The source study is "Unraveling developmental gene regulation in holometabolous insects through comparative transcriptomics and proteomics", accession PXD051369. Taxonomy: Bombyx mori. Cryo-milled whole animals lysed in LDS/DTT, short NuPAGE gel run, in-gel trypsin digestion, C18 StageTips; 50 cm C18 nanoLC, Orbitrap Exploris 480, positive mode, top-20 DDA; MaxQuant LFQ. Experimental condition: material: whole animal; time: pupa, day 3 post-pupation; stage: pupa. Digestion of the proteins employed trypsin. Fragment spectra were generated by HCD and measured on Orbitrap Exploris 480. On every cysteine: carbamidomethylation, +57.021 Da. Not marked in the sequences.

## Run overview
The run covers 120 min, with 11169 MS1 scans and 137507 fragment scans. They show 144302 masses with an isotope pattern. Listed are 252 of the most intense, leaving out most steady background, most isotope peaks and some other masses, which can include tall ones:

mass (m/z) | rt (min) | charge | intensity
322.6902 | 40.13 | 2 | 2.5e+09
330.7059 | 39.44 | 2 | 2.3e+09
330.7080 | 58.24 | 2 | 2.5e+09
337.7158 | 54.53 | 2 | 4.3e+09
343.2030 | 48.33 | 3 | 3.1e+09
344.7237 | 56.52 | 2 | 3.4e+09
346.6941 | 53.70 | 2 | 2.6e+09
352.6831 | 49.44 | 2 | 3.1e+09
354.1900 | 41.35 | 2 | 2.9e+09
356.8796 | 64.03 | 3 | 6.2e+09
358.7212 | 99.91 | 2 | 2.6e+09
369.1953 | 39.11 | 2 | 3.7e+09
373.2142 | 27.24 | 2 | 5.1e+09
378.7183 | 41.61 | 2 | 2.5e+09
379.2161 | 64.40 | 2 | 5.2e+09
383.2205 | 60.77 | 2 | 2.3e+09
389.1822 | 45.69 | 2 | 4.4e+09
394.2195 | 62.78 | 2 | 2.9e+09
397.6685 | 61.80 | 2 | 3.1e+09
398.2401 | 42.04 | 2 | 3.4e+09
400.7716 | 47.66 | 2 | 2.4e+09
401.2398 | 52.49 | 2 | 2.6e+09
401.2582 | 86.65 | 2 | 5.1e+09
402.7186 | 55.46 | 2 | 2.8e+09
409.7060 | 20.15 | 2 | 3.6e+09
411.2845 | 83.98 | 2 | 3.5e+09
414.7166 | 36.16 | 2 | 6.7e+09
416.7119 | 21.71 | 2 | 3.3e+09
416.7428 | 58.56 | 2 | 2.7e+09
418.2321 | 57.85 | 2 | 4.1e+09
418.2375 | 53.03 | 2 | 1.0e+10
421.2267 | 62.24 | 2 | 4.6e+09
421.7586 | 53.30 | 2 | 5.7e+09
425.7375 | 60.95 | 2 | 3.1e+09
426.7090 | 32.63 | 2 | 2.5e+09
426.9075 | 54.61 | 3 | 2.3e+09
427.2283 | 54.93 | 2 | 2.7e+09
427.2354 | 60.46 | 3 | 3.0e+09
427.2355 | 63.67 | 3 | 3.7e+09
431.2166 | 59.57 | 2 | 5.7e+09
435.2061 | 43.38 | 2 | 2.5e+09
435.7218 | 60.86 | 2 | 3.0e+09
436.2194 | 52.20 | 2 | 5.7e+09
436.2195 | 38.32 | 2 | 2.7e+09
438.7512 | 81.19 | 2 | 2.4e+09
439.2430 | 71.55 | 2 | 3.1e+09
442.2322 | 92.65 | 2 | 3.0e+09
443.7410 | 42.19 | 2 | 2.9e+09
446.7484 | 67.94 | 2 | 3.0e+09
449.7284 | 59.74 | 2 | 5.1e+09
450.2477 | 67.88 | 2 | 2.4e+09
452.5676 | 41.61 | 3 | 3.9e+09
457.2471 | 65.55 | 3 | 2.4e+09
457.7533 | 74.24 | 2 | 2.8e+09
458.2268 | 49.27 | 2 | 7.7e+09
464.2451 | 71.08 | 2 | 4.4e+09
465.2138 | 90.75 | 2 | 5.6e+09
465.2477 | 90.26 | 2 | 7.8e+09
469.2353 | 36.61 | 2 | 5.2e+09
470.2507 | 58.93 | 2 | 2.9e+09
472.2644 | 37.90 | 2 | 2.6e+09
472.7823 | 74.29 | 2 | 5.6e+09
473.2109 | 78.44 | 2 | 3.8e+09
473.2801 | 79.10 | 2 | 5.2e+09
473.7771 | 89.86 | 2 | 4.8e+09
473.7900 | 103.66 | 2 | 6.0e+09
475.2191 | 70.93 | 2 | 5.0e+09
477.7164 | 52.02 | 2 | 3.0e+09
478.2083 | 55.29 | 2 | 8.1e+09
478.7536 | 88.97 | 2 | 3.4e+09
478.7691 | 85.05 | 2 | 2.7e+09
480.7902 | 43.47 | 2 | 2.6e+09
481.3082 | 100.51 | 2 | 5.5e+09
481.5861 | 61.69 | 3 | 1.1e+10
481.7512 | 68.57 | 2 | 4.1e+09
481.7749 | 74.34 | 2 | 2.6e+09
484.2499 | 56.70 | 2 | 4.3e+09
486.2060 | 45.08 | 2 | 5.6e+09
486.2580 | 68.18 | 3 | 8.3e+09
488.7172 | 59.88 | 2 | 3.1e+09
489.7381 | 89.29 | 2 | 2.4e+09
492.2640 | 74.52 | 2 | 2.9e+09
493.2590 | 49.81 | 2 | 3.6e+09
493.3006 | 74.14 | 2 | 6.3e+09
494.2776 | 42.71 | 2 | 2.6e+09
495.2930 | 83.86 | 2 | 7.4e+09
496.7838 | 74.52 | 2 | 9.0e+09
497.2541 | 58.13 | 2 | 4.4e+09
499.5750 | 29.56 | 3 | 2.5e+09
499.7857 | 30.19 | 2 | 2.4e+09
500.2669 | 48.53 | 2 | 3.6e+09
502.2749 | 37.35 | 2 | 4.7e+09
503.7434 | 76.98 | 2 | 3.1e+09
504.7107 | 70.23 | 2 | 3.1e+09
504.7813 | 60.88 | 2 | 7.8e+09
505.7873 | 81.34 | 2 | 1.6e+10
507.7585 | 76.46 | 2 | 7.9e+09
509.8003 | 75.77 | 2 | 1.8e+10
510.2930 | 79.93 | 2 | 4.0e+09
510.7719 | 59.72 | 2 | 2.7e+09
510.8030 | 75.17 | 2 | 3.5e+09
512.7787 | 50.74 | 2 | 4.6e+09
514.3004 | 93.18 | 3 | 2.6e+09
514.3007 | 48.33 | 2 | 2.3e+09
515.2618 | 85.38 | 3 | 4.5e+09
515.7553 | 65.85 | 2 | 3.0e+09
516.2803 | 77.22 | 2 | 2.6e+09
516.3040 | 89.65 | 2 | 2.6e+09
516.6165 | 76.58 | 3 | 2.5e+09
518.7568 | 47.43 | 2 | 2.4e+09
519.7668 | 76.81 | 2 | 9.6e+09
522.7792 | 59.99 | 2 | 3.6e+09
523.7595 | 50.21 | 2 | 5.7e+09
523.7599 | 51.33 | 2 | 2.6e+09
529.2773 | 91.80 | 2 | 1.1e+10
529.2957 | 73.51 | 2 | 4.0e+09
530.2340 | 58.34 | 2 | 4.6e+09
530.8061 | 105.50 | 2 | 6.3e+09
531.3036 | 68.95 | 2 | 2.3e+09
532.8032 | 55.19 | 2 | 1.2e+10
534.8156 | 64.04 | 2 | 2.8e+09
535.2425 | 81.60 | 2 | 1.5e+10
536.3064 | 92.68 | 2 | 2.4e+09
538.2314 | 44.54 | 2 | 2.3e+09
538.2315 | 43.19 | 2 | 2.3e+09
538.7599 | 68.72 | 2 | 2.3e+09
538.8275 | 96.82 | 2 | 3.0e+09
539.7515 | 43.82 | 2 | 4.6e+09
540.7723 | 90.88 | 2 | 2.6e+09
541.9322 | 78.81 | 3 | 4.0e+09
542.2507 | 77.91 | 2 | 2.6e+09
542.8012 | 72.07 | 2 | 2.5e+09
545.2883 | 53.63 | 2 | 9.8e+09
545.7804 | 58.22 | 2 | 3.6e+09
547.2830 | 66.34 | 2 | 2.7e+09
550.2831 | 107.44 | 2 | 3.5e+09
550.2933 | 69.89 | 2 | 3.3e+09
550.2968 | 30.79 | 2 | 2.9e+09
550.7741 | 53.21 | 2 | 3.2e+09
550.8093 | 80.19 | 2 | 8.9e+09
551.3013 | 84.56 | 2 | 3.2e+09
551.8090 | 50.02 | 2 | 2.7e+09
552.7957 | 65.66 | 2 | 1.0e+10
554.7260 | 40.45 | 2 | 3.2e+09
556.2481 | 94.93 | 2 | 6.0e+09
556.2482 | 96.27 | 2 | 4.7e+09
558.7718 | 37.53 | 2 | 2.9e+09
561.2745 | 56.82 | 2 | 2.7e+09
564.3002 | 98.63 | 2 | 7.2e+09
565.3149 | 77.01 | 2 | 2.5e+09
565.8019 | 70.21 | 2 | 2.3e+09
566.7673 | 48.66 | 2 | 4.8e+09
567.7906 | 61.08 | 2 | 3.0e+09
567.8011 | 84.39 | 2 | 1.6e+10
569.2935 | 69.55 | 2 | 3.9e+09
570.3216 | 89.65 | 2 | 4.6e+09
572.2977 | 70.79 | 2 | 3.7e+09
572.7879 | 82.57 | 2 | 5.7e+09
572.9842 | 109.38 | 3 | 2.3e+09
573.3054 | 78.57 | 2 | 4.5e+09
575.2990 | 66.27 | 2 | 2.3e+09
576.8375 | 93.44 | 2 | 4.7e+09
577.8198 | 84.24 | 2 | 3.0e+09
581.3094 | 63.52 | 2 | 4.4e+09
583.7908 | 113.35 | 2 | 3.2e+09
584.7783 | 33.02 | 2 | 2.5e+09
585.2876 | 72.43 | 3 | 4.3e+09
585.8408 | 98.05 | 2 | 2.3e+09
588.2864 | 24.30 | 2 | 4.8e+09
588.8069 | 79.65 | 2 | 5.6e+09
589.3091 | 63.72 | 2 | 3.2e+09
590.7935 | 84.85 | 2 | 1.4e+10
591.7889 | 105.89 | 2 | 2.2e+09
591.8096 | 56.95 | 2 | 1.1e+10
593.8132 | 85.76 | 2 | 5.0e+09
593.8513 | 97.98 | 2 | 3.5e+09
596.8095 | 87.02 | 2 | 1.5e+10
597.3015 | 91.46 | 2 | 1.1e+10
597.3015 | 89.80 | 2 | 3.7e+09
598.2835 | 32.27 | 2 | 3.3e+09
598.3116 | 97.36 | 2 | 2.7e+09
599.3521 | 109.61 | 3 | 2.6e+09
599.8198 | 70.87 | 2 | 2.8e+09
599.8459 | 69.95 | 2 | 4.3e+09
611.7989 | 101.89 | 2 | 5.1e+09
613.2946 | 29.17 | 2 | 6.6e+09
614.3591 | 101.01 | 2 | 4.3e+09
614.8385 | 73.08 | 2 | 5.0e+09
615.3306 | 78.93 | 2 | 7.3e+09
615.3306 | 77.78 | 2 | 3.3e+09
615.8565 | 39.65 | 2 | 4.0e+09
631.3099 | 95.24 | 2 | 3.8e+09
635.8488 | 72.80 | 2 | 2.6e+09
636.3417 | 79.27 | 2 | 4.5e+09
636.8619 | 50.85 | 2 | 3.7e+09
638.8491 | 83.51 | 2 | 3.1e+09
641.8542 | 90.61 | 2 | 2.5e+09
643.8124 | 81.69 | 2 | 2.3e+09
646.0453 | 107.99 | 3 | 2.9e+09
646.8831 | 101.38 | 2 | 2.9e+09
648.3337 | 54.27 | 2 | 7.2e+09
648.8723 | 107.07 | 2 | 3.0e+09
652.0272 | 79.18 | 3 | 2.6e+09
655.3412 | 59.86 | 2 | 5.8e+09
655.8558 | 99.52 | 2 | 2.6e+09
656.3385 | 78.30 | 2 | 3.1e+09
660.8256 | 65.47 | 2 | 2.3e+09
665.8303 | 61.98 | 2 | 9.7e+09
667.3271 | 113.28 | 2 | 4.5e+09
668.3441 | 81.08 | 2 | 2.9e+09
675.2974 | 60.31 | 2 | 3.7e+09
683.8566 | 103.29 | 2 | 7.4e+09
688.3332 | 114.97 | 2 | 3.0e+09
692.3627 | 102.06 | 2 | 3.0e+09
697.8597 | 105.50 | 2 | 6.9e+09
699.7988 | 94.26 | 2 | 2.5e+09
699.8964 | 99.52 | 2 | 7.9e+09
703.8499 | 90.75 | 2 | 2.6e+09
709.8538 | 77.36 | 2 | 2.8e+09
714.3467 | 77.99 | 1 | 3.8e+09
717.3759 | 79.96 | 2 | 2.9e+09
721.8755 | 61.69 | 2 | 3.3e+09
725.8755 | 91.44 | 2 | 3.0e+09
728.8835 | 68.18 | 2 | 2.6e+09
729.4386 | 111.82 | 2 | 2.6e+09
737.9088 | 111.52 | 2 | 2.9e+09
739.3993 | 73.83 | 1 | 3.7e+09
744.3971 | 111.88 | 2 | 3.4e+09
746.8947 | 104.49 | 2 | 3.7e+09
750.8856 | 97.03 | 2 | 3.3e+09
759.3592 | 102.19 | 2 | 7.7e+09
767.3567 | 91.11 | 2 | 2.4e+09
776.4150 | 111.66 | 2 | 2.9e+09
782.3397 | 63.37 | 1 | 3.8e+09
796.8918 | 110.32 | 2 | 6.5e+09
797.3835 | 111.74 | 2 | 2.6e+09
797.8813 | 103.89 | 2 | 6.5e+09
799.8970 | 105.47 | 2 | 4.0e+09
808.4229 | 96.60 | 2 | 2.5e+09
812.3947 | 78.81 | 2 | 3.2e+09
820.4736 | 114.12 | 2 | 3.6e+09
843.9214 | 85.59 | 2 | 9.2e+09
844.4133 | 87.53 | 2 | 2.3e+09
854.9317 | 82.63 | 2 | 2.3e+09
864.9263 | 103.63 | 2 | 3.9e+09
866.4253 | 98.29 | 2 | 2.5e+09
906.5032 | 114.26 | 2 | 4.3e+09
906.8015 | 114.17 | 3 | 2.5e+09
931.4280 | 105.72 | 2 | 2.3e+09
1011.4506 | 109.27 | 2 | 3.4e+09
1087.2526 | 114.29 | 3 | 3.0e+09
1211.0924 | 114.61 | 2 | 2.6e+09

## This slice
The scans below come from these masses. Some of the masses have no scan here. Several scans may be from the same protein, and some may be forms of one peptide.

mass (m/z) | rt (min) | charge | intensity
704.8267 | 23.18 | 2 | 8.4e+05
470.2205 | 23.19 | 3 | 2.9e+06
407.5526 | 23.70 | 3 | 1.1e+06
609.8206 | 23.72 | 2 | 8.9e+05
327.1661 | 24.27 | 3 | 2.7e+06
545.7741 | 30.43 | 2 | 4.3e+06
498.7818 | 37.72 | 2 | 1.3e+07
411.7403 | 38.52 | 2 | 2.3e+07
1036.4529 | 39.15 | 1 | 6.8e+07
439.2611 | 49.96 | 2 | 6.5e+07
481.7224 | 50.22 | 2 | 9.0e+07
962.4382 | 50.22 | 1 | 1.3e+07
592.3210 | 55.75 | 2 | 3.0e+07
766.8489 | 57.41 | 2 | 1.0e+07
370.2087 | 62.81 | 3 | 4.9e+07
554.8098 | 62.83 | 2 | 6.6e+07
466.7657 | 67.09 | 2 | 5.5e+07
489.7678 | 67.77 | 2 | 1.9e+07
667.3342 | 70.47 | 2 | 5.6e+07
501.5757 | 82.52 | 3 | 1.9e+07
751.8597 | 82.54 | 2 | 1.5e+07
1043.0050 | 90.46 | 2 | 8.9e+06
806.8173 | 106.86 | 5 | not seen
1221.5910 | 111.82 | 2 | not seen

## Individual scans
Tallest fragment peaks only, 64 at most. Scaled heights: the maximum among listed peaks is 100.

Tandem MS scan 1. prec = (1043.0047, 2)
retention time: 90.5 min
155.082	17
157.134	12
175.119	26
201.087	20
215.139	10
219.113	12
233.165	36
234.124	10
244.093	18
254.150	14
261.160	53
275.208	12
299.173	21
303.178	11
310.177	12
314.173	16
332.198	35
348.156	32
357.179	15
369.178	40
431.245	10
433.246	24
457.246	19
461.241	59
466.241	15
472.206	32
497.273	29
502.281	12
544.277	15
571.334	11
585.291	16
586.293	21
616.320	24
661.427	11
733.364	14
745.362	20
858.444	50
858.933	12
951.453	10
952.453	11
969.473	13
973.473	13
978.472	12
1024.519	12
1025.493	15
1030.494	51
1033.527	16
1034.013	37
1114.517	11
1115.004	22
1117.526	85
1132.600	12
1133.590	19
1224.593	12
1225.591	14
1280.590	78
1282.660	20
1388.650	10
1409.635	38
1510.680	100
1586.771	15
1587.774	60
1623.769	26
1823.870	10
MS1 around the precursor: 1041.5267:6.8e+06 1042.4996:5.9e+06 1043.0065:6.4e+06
Candidate sequences:
- IFAEITEYSGDLENAQQR selected as M+1 [firm]
Assignments:
175.119,y1
201.087,internal AE
215.139,internal IT
219.113,internal FA
233.165,a2
244.093,internal EN
261.160,b2
303.178,y2
314.173,internal AEI
332.198,b3
348.156,internal FAE
357.179,internal LEN
433.246,a4
461.241,b4
472.206,internal DLEN
616.320,y5
745.362,y6
858.444,y7
973.473,y8
1030.494,y9
1117.526,y10
1280.590,y11
1409.635,y12
1510.680,y13
1623.769,y14

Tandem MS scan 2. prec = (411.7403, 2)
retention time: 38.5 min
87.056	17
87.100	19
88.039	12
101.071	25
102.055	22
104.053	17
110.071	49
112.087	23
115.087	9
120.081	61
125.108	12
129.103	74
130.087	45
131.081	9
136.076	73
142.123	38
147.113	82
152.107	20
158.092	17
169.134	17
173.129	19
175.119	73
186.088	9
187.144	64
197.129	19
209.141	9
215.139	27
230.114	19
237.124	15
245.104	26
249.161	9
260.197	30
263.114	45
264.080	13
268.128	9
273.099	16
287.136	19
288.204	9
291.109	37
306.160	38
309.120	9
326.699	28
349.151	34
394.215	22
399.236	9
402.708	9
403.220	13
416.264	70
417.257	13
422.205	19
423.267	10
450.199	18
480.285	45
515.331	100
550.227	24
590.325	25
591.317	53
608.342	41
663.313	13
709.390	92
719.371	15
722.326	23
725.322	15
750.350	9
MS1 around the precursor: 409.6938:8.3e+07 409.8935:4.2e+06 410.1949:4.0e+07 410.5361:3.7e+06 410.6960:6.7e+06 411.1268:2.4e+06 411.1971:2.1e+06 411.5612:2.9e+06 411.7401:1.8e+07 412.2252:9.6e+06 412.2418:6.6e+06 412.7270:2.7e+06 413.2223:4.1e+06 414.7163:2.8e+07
Candidate sequences:
- LTQGYIK [firm]
Assignments:
101.071,imm. Q
129.103,y1-H2O
130.087,y1-NH3
136.076,imm. Y
147.113,y1
187.144,a2
197.129,b2-H2O
215.139,b2
260.197,y2
287.136,internal TQG
349.151,internal QGY
450.199,internal TQGY
480.285,y4
591.317,y5-NH3
608.342,y5
709.390,y6

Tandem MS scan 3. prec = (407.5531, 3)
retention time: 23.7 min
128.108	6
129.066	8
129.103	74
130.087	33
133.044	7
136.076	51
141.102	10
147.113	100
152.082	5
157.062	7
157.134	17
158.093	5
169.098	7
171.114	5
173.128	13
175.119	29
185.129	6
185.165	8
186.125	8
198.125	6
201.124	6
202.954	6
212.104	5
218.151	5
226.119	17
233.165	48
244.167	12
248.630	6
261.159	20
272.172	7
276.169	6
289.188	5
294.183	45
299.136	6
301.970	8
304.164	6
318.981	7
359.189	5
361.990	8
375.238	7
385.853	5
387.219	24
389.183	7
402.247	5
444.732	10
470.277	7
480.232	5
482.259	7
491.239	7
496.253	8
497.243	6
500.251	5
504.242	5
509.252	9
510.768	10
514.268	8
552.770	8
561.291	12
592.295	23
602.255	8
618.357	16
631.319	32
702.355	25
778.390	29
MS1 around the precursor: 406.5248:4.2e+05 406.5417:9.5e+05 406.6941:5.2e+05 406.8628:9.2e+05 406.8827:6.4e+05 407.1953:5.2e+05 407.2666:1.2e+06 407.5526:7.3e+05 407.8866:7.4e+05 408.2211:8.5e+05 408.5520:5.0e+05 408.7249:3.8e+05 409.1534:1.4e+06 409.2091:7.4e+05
Candidate sequences:
- KSPNSLTSDAAK selected as M+2 [firm]
Assignments:
129.103,y1-H2O
130.087,y1-NH3
147.113,y1
198.125,b2-H2O
201.124,y2-NH3
218.151,y2
248.630,b5-H2O^2
289.188,y3
299.136,internal SPN
496.253,b5-H2O
514.268,b5
592.295,y6

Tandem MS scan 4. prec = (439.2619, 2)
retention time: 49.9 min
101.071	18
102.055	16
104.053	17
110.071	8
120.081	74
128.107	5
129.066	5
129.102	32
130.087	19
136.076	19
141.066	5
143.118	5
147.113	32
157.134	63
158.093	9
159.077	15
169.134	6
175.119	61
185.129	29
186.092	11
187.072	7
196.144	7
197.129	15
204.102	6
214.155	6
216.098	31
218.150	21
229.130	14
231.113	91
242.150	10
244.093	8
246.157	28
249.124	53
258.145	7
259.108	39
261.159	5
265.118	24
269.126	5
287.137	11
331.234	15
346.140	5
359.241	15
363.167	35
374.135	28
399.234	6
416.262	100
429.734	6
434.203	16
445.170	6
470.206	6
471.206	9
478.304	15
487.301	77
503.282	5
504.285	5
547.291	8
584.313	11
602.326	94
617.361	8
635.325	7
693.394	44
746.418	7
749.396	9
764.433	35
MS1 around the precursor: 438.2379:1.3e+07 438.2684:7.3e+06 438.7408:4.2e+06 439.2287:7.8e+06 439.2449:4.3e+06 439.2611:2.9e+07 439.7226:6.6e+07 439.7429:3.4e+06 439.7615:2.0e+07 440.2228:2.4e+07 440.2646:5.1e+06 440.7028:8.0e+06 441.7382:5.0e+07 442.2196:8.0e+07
Candidate sequences:
- LASQFIAK [firm]
Assignments:
101.071,imm. Q
120.081,imm. F
129.102,y1-H2O
130.087,y1-NH3
147.113,y1
157.134,a2
185.129,b2
218.150,y2
269.126,internal ASQ-H2O
287.137,internal ASQ
331.234,y3
363.167,internal SQF
434.203,internal ASQF
478.304,y4
547.291,b5
693.394,y6
746.418,y7-H2O
764.433,y7

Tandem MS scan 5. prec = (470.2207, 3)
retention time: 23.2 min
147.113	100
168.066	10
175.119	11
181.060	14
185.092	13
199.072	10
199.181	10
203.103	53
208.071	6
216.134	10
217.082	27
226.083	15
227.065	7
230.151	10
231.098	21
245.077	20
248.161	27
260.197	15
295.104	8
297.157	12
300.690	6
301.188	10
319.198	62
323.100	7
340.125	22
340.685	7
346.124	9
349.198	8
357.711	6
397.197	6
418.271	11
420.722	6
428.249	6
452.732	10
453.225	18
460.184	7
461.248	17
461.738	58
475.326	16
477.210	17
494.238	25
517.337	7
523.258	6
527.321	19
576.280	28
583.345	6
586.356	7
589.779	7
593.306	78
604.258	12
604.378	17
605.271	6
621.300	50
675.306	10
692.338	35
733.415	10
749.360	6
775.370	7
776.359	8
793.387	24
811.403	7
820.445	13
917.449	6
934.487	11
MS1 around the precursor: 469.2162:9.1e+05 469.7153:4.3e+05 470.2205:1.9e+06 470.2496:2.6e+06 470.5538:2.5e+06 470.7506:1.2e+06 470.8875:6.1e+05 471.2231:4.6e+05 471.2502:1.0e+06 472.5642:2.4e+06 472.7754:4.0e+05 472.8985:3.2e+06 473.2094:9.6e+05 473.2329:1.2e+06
Candidate sequences:
- TEDENSEESKLK [firm]
Assignments:
147.113,y1
203.103,a2
231.098,b2
260.197,y2
346.124,b3
475.326,y4
523.258,y9-H2O^2
586.356,y5-H2O
589.779,y10^2
733.415,y6
820.445,y7
917.449,y8-NH3
934.487,y8

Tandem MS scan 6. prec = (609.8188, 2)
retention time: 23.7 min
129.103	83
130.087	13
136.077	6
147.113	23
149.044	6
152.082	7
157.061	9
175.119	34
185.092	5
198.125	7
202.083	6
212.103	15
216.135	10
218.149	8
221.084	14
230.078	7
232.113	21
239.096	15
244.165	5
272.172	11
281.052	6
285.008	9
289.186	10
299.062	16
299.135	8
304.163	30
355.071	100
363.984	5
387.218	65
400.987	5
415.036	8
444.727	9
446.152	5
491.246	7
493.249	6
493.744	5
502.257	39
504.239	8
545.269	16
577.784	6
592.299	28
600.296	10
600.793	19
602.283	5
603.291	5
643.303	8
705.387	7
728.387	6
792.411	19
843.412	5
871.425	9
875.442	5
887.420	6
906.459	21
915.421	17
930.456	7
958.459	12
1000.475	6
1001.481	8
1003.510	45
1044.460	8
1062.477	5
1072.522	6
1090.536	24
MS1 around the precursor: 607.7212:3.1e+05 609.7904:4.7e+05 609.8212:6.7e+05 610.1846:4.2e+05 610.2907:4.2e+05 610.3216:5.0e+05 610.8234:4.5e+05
Candidate sequences:
- KSPNSLTSDAAK [firm]
Assignments:
129.103,y1-H2O
130.087,y1-NH3
147.113,y1
198.125,b2-H2O
216.135,b2
218.149,y2
289.186,y3
299.135,internal SPN
444.727,y9-H2O^2
491.246,y5
493.249,y10-H2O^2
493.744,y10-NH3^2
502.257,y10^2
592.299,y6
600.296,internal PNSLTS
705.387,y7
728.387,b7
792.411,y8
906.459,y9
930.456,b9
1001.481,b10
1003.510,y10
1072.522,b11
1090.536,y11

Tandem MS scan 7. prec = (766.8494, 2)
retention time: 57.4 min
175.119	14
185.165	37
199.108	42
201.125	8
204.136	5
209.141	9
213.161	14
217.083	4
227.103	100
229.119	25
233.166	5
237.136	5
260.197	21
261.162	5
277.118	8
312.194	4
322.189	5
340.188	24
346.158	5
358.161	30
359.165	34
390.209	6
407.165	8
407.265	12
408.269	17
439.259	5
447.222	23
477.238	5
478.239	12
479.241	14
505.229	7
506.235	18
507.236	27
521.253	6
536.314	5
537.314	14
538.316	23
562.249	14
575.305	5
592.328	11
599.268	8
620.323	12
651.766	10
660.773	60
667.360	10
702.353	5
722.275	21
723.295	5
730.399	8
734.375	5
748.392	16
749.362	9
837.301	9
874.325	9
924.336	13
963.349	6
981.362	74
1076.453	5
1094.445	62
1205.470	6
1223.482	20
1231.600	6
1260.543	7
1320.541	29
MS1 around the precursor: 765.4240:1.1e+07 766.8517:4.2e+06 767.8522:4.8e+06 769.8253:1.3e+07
Candidate sequences:
- VLPEIGSDCN(deam)GNEK [firm]
Assignments:
185.165,a2
213.161,b2
340.188,internal LPE
439.259,b4
447.222,y4
562.249,y5
599.268,internal PEIGSD
651.766,y12-H2O^2
660.773,y12^2
722.275,y6
837.301,y7
924.336,y8
963.349,y9-H2O
981.362,y9
1094.445,y10
1205.470,y11-H2O
1223.482,y11
1320.541,y12

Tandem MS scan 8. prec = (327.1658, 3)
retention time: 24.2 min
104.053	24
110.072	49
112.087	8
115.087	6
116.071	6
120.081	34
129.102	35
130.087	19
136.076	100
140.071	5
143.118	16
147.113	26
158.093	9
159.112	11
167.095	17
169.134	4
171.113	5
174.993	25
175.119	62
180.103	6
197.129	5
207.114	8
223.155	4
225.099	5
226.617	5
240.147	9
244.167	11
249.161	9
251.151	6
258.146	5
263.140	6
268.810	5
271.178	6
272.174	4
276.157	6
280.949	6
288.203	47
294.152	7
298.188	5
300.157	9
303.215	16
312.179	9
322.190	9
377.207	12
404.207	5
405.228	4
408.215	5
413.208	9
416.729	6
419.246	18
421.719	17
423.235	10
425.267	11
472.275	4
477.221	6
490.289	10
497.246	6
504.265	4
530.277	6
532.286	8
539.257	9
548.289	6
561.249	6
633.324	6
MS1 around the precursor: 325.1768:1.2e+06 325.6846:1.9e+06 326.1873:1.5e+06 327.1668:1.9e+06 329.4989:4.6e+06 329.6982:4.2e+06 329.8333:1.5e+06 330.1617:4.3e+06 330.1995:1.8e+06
Candidate sequences:
- M(ox)RQEMLR [firm]
Assignments:
104.053,imm. M
112.087,imm. R-NH3
158.093,y1-NH3
175.119,y1
240.147,b2-CH4SO
271.178,y2-NH3
288.203,y2
404.207,a3
408.215,y6-NH3^2
416.729,y6^2
419.246,y3
497.246,b4-CH4SO
530.277,y4-H2O
548.289,y4
561.249,b4

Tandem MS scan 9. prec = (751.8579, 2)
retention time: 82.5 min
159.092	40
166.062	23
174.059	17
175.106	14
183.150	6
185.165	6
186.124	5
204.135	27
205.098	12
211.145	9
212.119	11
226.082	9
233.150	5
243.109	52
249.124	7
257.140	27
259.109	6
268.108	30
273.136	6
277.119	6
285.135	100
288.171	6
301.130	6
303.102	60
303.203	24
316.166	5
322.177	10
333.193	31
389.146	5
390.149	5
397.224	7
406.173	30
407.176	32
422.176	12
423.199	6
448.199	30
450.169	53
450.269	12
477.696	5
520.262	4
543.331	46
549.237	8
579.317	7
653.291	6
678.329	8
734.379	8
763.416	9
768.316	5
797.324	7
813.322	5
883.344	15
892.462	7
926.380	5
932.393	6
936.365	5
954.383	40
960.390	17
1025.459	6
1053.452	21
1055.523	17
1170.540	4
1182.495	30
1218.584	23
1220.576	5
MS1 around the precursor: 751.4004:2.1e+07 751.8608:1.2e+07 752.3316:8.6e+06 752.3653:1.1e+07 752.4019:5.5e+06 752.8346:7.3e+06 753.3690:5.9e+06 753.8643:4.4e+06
Candidate sequences:
- FHYYEGYPLWK [firm]
Assignments:
159.092,imm. W
257.140,a2
285.135,b2
316.166,y2-NH3
333.193,y2
397.224,internal PLW
448.199,b3
543.331,y4
678.329,y10^2
763.416,y6
797.324,b6
892.462,y7
932.393,a7
960.390,b7
1055.523,y8
1218.584,y9

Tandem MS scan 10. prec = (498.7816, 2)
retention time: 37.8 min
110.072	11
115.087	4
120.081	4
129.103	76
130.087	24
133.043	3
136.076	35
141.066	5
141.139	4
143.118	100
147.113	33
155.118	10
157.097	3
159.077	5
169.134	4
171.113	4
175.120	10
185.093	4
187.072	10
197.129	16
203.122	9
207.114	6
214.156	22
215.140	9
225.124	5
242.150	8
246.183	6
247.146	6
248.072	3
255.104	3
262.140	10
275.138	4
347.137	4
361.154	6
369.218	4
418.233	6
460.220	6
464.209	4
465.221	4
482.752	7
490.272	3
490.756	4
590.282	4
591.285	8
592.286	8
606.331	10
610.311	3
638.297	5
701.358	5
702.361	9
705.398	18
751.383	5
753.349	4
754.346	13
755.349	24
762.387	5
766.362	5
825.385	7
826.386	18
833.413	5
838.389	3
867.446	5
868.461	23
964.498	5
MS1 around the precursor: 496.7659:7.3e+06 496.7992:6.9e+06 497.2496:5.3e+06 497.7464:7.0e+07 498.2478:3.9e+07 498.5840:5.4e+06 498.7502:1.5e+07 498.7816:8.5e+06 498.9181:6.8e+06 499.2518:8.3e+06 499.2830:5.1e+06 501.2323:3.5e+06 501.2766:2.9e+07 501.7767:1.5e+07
Candidate sequences:
- KYVSCLVK [firm]
Assignments:
129.103,y1-H2O
130.087,y1-NH3
133.043,imm. C(cam)
136.076,imm. Y
147.113,y1
246.183,y2
275.138,b2-NH3
347.137,internal VSC
361.154,internal SCL
460.220,internal VSCL
490.272,prec-NH3^2
606.331,y5
638.297,b5
705.398,y6
751.383,b6
868.461,y7

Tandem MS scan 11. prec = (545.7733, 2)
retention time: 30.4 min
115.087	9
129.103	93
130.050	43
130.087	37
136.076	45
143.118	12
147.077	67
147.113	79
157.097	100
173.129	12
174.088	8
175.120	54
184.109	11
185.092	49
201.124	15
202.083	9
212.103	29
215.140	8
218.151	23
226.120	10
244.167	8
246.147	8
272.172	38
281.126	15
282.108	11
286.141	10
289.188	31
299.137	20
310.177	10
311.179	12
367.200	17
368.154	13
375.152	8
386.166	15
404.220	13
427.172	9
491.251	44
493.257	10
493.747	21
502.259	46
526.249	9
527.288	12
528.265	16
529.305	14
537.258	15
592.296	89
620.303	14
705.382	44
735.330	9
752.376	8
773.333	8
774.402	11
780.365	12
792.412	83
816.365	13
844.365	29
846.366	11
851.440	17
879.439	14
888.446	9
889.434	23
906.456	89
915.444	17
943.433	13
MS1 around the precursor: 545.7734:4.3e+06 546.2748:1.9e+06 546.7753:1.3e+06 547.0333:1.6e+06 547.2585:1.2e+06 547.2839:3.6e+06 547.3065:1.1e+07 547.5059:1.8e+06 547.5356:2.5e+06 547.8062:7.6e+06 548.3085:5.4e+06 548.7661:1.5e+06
Compared with scan 6, the neutral mass is about 128.09 Da lighter. Recurring here: scan 6's y2, y3, y5, y6, y7, y8, y9 and y10^2.
Candidate sequences:
- SPNSLTSDAAK [firm]
Assignments:
129.103,y1-H2O
130.087,y1-NH3
147.113,y1
157.097,a2
174.088,internal NS-CO
184.109,internal PN-CO
185.092,b2
201.124,y2-NH3
202.083,internal NS
212.103,internal PN
215.140,internal LT
218.151,y2
281.126,b3-H2O
282.108,b3-NH3
289.188,y3
299.137,b3
368.154,b4-H2O
375.152,internal TSDA
386.166,b4
404.220,y4
491.251,y5
493.257,y10-H2O^2
493.747,y10-NH3^2
502.259,y10^2
537.258,prec-NH3^2
592.296,y6
705.382,y7
774.402,y8-H2O
792.412,y8
888.446,y9-H2O
889.434,y9-NH3
906.456,y9

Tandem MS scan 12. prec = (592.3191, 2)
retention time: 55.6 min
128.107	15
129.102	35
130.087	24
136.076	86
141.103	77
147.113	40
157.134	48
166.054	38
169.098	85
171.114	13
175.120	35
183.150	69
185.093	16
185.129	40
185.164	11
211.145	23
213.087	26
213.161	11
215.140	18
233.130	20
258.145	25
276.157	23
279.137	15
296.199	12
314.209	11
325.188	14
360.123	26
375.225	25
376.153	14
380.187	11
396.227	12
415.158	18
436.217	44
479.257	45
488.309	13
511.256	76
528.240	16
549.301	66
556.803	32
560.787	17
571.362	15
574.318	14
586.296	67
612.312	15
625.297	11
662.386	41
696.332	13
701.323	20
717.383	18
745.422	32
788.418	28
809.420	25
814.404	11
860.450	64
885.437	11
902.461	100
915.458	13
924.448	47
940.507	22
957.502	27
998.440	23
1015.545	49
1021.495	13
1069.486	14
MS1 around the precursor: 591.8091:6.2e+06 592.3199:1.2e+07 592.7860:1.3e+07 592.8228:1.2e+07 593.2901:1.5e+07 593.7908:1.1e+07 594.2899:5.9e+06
Candidate sequences:
- APINANDIVEK [firm]
Assignments:
129.102,y1-H2O
130.087,y1-NH3
141.103,a2
147.113,y1
169.098,b2
258.145,y2-H2O
276.157,y2
325.188,internal PIN
375.225,y3
396.227,b4
415.158,internal NAND
488.309,y4
556.803,y10^2
625.297,internal PINAND
696.332,b7
717.383,y6
788.418,y7
809.420,b8
885.437,y8-NH3
902.461,y8
1015.545,y9
Likely also present: YPDM(ox)ILSSSR/2 at m/z 592.78, with y1 175.120, b3 376.153, y4 436.217, y5 549.301, y6 662.386, y8 924.448, y9 1021.495

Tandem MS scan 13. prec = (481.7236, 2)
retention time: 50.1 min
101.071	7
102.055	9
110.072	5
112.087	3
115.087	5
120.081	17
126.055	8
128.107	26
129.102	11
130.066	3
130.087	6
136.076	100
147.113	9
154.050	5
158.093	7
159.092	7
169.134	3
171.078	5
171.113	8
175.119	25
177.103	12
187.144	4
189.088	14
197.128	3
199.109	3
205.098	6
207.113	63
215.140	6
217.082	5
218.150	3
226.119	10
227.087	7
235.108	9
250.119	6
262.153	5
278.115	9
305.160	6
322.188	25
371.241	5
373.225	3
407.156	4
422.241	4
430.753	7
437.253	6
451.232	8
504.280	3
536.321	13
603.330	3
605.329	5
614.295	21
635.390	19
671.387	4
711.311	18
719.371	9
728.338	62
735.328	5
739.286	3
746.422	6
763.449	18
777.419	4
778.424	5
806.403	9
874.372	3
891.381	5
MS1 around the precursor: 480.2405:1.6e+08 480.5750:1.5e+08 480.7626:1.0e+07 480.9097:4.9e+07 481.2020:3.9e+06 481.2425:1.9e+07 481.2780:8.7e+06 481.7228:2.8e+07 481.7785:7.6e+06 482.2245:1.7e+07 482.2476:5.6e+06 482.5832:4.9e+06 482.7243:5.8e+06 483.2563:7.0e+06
Candidate sequences:
- AYNYEFR [firm]
Assignments:
102.055,imm. E
112.087,imm. R-NH3
120.081,imm. F
136.076,imm. Y
158.093,y1-NH3
175.119,y1
207.113,a2
235.108,b2
250.119,internal YN-CO
278.115,internal YN
305.160,y2-NH3
322.188,y2
407.156,internal NYE
451.232,y3
614.295,y4
711.311,y5-NH3
728.338,y5
874.372,y6-NH3

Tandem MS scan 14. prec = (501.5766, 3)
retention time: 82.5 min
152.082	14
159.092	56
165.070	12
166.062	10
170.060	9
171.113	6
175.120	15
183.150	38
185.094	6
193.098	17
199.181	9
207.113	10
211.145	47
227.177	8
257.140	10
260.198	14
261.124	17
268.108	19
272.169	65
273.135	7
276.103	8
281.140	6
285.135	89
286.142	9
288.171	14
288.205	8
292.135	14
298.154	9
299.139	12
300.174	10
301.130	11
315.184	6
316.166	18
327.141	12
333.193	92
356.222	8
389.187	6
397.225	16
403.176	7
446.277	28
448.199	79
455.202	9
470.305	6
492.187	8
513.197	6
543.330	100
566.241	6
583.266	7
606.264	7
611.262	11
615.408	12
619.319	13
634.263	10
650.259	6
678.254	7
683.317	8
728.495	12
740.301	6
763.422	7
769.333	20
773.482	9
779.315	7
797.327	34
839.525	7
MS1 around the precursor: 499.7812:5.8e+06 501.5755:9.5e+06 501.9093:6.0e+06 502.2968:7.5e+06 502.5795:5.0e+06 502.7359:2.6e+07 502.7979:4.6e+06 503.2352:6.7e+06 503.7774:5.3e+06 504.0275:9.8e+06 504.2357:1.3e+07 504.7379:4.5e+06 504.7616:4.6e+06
Same neutral mass as scan 9, in a different charge state and at about the same time. The peaks in common include scan 9's b2, b3, b6, y2, y4 and y6.
Candidate sequences:
- FHYYEGYPLWK [firm]
Assignments:
159.092,imm. W
183.150,internal PL-CO
211.145,internal PL
257.140,a2
261.124,internal YP
272.169,y4^2
273.135,internal HY-CO
285.135,b2
300.174,internal LW
301.130,internal HY
315.184,y2-H2O
316.166,y2-NH3
333.193,y2
397.225,internal PLW
446.277,y3
448.199,b3
513.197,internal YYEG
543.330,y4
583.266,a4
611.262,b4
740.301,b5
763.422,y6
769.333,a6
779.315,b6-H2O
797.327,b6

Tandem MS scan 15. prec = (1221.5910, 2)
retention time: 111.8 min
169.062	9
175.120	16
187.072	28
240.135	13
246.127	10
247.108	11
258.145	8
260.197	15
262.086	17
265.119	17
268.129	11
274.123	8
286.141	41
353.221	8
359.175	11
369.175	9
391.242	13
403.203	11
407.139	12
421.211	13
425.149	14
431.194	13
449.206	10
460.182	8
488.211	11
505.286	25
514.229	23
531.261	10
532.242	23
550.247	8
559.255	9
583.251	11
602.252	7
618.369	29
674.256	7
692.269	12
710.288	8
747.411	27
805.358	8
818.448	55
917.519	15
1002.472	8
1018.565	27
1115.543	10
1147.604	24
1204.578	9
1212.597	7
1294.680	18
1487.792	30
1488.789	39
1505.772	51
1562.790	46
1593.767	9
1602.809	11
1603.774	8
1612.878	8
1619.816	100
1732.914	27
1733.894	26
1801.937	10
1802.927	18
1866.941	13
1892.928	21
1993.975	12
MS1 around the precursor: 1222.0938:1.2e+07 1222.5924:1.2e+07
Candidate sequences:
- EGVYTCLGGPNFETVAELNMLK [firm]
Assignments:
169.062,b2-H2O
187.072,b2
246.127,internal CL-CO
247.108,internal YT-H2O
258.145,a3
260.197,y2
262.086,internal TC
265.119,internal YT
268.129,b3-H2O
274.123,internal CL
286.141,b3
359.175,internal PNF
391.242,y3
407.139,internal YTC-H2O
421.211,a4
425.149,internal YTC
431.194,b4-H2O
449.206,b4
505.286,y4
532.242,b5-H2O
550.247,b5
618.369,y5
692.269,b6-H2O
710.288,b6
747.411,y6
805.358,b7-H2O
818.448,y7
917.519,y8
1018.565,y9
1147.604,y10
1212.597,prec-H2O^2
1294.680,y11
1505.772,y13
1562.790,y14
1602.809,y15-NH3
1619.816,y15
1732.914,y16
1892.928,y17
1993.975,y18

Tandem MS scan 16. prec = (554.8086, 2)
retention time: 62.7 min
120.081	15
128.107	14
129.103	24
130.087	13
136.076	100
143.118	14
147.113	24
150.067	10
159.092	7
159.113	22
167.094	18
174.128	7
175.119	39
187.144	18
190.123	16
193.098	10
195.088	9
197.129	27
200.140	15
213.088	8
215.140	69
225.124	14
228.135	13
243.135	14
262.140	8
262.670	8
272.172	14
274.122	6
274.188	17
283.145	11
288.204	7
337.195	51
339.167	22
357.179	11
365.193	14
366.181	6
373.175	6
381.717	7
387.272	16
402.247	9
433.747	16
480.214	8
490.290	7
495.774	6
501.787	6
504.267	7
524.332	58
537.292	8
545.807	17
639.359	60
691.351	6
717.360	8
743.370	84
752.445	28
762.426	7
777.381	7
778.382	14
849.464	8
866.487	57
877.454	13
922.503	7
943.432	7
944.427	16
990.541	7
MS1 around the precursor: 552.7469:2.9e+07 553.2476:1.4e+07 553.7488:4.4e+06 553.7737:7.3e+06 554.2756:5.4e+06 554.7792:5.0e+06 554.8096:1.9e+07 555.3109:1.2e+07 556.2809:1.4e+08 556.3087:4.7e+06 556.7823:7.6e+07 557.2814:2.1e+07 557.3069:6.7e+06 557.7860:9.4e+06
Candidate sequences:
- ELNIDHIVR [firm]
Assignments:
175.119,y1
215.140,a2
225.124,b2-H2O
243.135,b2
262.670,y4^2
274.188,y2
339.167,b3-H2O
357.179,b3
366.181,internal IDH
387.272,y3
433.747,y7^2
490.290,y8^2
524.332,y4
545.807,prec-H2O^2
639.359,y5
752.445,y6
849.464,y7-NH3
866.487,y7

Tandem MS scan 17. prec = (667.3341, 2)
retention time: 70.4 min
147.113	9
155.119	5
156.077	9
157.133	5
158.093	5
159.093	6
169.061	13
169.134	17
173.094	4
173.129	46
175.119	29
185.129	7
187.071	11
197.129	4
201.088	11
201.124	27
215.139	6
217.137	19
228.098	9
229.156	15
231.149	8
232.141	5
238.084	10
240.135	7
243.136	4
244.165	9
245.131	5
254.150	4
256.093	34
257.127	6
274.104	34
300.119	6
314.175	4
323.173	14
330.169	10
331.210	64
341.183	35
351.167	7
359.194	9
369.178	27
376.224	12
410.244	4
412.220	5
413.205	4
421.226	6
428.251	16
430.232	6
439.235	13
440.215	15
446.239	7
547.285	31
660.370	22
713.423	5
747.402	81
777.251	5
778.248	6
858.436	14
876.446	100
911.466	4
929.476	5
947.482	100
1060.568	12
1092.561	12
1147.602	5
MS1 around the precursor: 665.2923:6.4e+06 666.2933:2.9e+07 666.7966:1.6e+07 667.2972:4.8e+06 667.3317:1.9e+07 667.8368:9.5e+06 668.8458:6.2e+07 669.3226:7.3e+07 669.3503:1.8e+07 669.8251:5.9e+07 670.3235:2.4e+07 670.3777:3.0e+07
Candidate sequences:
- EGSLAESITDGVR [firm]
Assignments:
157.133,internal LA-CO
158.093,y1-NH3
169.061,b2-H2O
173.094,internal AE-CO
173.129,internal SL-CO
175.119,y1
185.129,internal LA
187.071,b2
197.129,internal IT-H2O
201.088,internal AE
201.124,internal SL
215.139,internal IT
256.093,b3-H2O
274.104,b3
330.169,internal ESI
331.210,y3
369.178,b4-H2O
440.215,b5-H2O
446.239,y4
547.285,y5
660.370,y6
747.402,y7
858.436,y8-H2O
876.446,y8
929.476,y9-H2O
947.482,y9
1060.568,y10
1147.602,y11

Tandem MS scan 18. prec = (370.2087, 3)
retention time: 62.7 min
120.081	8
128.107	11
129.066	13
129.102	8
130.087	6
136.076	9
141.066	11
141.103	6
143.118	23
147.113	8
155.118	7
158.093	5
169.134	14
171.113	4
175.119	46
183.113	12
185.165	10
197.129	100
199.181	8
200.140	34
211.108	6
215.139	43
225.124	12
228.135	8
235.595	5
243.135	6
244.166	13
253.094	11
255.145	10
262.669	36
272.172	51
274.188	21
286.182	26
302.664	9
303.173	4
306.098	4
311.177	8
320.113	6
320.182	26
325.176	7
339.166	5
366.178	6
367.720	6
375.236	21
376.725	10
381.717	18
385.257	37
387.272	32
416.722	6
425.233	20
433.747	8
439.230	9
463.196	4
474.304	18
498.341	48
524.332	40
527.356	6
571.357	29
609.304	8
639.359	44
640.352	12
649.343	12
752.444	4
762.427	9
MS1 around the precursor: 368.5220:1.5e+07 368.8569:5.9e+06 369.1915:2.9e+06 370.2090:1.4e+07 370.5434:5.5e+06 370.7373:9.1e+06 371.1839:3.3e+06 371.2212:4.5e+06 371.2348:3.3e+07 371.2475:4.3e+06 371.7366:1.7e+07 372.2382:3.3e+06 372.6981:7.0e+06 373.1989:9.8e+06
Same neutral mass as scan 16, at another charge and at about the same time. The peaks in common include scan 16's y1, y2, y3, y4, y4^2, y5, y6 and y7^2.
Candidate sequences:
- ELNIDHIVR [firm]
Assignments:
158.093,y1-NH3
175.119,y1
215.139,a2
225.124,b2-H2O
243.135,b2
262.669,y4^2
274.188,y2
311.177,y5-H2O^2
320.182,y5^2
339.166,b3-H2O
366.178,internal IDH
367.720,y6-H2O^2
376.725,y6^2
387.272,y3
425.233,y7-NH3^2
433.747,y7^2
524.332,y4
639.359,y5
752.444,y6

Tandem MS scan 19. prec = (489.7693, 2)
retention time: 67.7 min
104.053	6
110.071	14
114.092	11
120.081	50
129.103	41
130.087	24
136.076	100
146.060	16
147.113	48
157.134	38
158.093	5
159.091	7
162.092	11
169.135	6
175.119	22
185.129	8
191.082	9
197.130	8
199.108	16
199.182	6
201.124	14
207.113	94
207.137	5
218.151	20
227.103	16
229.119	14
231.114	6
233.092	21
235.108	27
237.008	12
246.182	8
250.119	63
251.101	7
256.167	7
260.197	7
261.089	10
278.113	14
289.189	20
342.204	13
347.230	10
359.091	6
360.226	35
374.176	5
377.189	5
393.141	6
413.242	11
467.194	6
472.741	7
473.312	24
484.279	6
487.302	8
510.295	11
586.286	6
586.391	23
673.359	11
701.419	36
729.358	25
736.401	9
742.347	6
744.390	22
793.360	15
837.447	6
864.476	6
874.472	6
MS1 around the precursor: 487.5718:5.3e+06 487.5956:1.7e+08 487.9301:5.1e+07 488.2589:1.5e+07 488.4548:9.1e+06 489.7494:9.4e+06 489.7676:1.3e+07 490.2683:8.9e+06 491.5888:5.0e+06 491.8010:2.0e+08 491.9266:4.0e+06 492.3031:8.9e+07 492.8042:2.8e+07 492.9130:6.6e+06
Candidate sequences:
- NYDILAAAK [firm]
Assignments:
129.103,y1-H2O
130.087,y1-NH3
136.076,imm. Y
147.113,y1
157.134,internal LA-CO
185.129,internal LA
201.124,y2-NH3
218.151,y2
229.119,internal DI
250.119,a2
256.167,internal LAA
261.089,b2-NH3
278.113,b2
289.189,y3
342.204,y7-H2O^2
360.226,y4
393.141,b3
413.242,internal DILA
473.312,y5
586.391,y6
701.419,y7
864.476,y8

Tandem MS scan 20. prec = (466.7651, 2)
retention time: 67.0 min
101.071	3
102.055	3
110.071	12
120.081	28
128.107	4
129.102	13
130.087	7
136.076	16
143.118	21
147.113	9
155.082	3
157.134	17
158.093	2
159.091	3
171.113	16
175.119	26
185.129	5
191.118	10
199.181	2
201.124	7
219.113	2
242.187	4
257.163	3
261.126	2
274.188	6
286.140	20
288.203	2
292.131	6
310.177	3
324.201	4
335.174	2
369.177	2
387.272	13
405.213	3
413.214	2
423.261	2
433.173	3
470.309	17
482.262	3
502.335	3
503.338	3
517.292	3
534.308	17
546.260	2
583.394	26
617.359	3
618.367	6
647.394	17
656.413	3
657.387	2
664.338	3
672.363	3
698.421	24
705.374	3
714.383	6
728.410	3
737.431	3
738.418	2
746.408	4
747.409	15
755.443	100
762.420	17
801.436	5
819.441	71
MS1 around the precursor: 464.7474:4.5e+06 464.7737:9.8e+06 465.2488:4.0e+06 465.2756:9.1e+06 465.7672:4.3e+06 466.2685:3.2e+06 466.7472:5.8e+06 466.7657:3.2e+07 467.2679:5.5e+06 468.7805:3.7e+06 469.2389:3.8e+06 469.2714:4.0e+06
Candidate sequences:
- IGDLM(ox)IVR [firm]
Assignments:
143.118,a2
158.093,y1-NH3
171.113,b2
175.119,y1
257.163,y2-NH3
274.188,y2
286.140,b3
324.201,y5^2
387.272,y3
433.173,internal GDLM(ox)
470.309,y4-CH4SO
482.262,b5-CH4SO
534.308,y4
546.260,b5
583.394,y5-CH4SO
647.394,y5
698.421,y6-CH4SO
755.443,y7-CH4SO
762.420,y6
801.436,y7-H2O
819.441,y7

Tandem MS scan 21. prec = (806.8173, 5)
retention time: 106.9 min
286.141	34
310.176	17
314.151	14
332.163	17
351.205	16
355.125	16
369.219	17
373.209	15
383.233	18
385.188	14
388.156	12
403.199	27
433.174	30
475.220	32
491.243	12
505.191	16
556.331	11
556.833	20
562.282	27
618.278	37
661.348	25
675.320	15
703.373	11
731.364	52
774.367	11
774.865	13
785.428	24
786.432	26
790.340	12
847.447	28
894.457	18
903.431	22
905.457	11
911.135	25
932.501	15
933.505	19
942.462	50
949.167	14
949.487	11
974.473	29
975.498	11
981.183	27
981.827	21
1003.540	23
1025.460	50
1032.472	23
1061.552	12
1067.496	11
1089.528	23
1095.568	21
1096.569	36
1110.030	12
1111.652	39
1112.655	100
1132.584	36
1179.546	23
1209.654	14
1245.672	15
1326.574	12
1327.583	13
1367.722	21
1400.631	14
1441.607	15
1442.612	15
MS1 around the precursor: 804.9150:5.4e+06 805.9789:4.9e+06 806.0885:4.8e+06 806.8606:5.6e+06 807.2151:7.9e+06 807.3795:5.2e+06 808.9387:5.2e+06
Candidate sequences:
- IPYEDIPNFPISTVEGHHGQLVFGHIEGVSVVAMQGR [good]
Assignments:
286.141,internal VEG
491.243,y4
562.282,y5
618.278,b5
661.348,y6
703.373,a6
731.364,b6
847.447,y8
911.135,y26^3
942.462,b8
981.183,y28^3
1003.540,y10
1089.528,b9
1132.584,y11
1245.672,y12

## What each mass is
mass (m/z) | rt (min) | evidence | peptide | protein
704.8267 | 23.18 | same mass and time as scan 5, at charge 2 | TEDENSEESKLK | Apoptosis inhibitor 5 (A0A8R2QWN3)
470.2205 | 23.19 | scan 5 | TEDENSEESKLK | Apoptosis inhibitor 5 (A0A8R2QWN3)
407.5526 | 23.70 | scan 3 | KSPNSLTSDAAK selected as M+2 | Apoptosis inhibitor 5 (A0A8R2QWN3)
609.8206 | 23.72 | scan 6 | KSPNSLTSDAAK | Apoptosis inhibitor 5 (A0A8R2QWN3)
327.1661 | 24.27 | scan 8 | M(ox)RQEMLR | Purine nucleoside phosphorylase (A0A8R2ATW6)
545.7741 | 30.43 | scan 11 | SPNSLTSDAAK | Apoptosis inhibitor 5 (A0A8R2QWN3)
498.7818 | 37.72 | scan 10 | KYVSCLVK | Purine nucleoside phosphorylase (A0A8R2ATW6)
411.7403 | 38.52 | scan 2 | LTQGYIK | Apoptosis inhibitor 5 (A0A8R2QWN3)
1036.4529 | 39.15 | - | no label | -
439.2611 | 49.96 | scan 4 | LASQFIAK | Apoptosis inhibitor 5 (A0A8R2QWN3)
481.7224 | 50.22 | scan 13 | AYNYEFR | Purine nucleoside phosphorylase (A0A8R2ATW6)
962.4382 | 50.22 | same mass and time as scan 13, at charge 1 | AYNYEFR | Purine nucleoside phosphorylase (A0A8R2ATW6)
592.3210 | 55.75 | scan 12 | APINANDIVEK | Purine nucleoside phosphorylase (A0A8R2ATW6)
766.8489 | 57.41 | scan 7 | VLPEIGSDCN(deam)GNEK | Purine nucleoside phosphorylase (A0A8R2ATW6)
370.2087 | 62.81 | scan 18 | ELNIDHIVR | Purine nucleoside phosphorylase (A0A8R2ATW6)
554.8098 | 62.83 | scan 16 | ELNIDHIVR | Purine nucleoside phosphorylase (A0A8R2ATW6)
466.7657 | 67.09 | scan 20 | IGDLM(ox)IVR | Purine nucleoside phosphorylase (A0A8R2ATW6)
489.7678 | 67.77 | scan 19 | NYDILAAAK | Apoptosis inhibitor 5 (A0A8R2QWN3)
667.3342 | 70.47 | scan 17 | EGSLAESITDGVR | Purine nucleoside phosphorylase (A0A8R2ATW6)
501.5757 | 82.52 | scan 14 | FHYYEGYPLWK | Purine nucleoside phosphorylase (A0A8R2ATW6)
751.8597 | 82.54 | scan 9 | FHYYEGYPLWK | Purine nucleoside phosphorylase (A0A8R2ATW6)
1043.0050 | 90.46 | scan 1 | IFAEITEYSGDLENAQQR selected as M+1 | Apoptosis inhibitor 5 (A0A8R2QWN3)
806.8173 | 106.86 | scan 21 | IPYEDIPNFPISTVEGHHGQLVFGHIEGVSVVAMQGR | Purine nucleoside phosphorylase (A0A8R2ATW6)
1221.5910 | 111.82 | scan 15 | EGVYTCLGGPNFETVAELNMLK | Purine nucleoside phosphorylase (A0A8R2ATW6)

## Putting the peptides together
- Scans 1, 2, 3, 4, 5, 6, 11 and 19: 7 peptides of Apoptosis inhibitor 5 (A0A8R2QWN3). These scans cover residues 12-20, 46-53, 299-316, 372-383, 397-403 and 414-425 of its 556 residues.
- Scans 7, 8, 9, 10, 12, 13, 14, 15, 16, 17, 18, 20 and 21: 11 peptides of Purine nucleoside phosphorylase (101736818, A0A8R2ATW6). These scans cover residues 2-12, 20-33, 72-132, 163-170, 202-208, 217-247 and 303-317 of its 327 residues.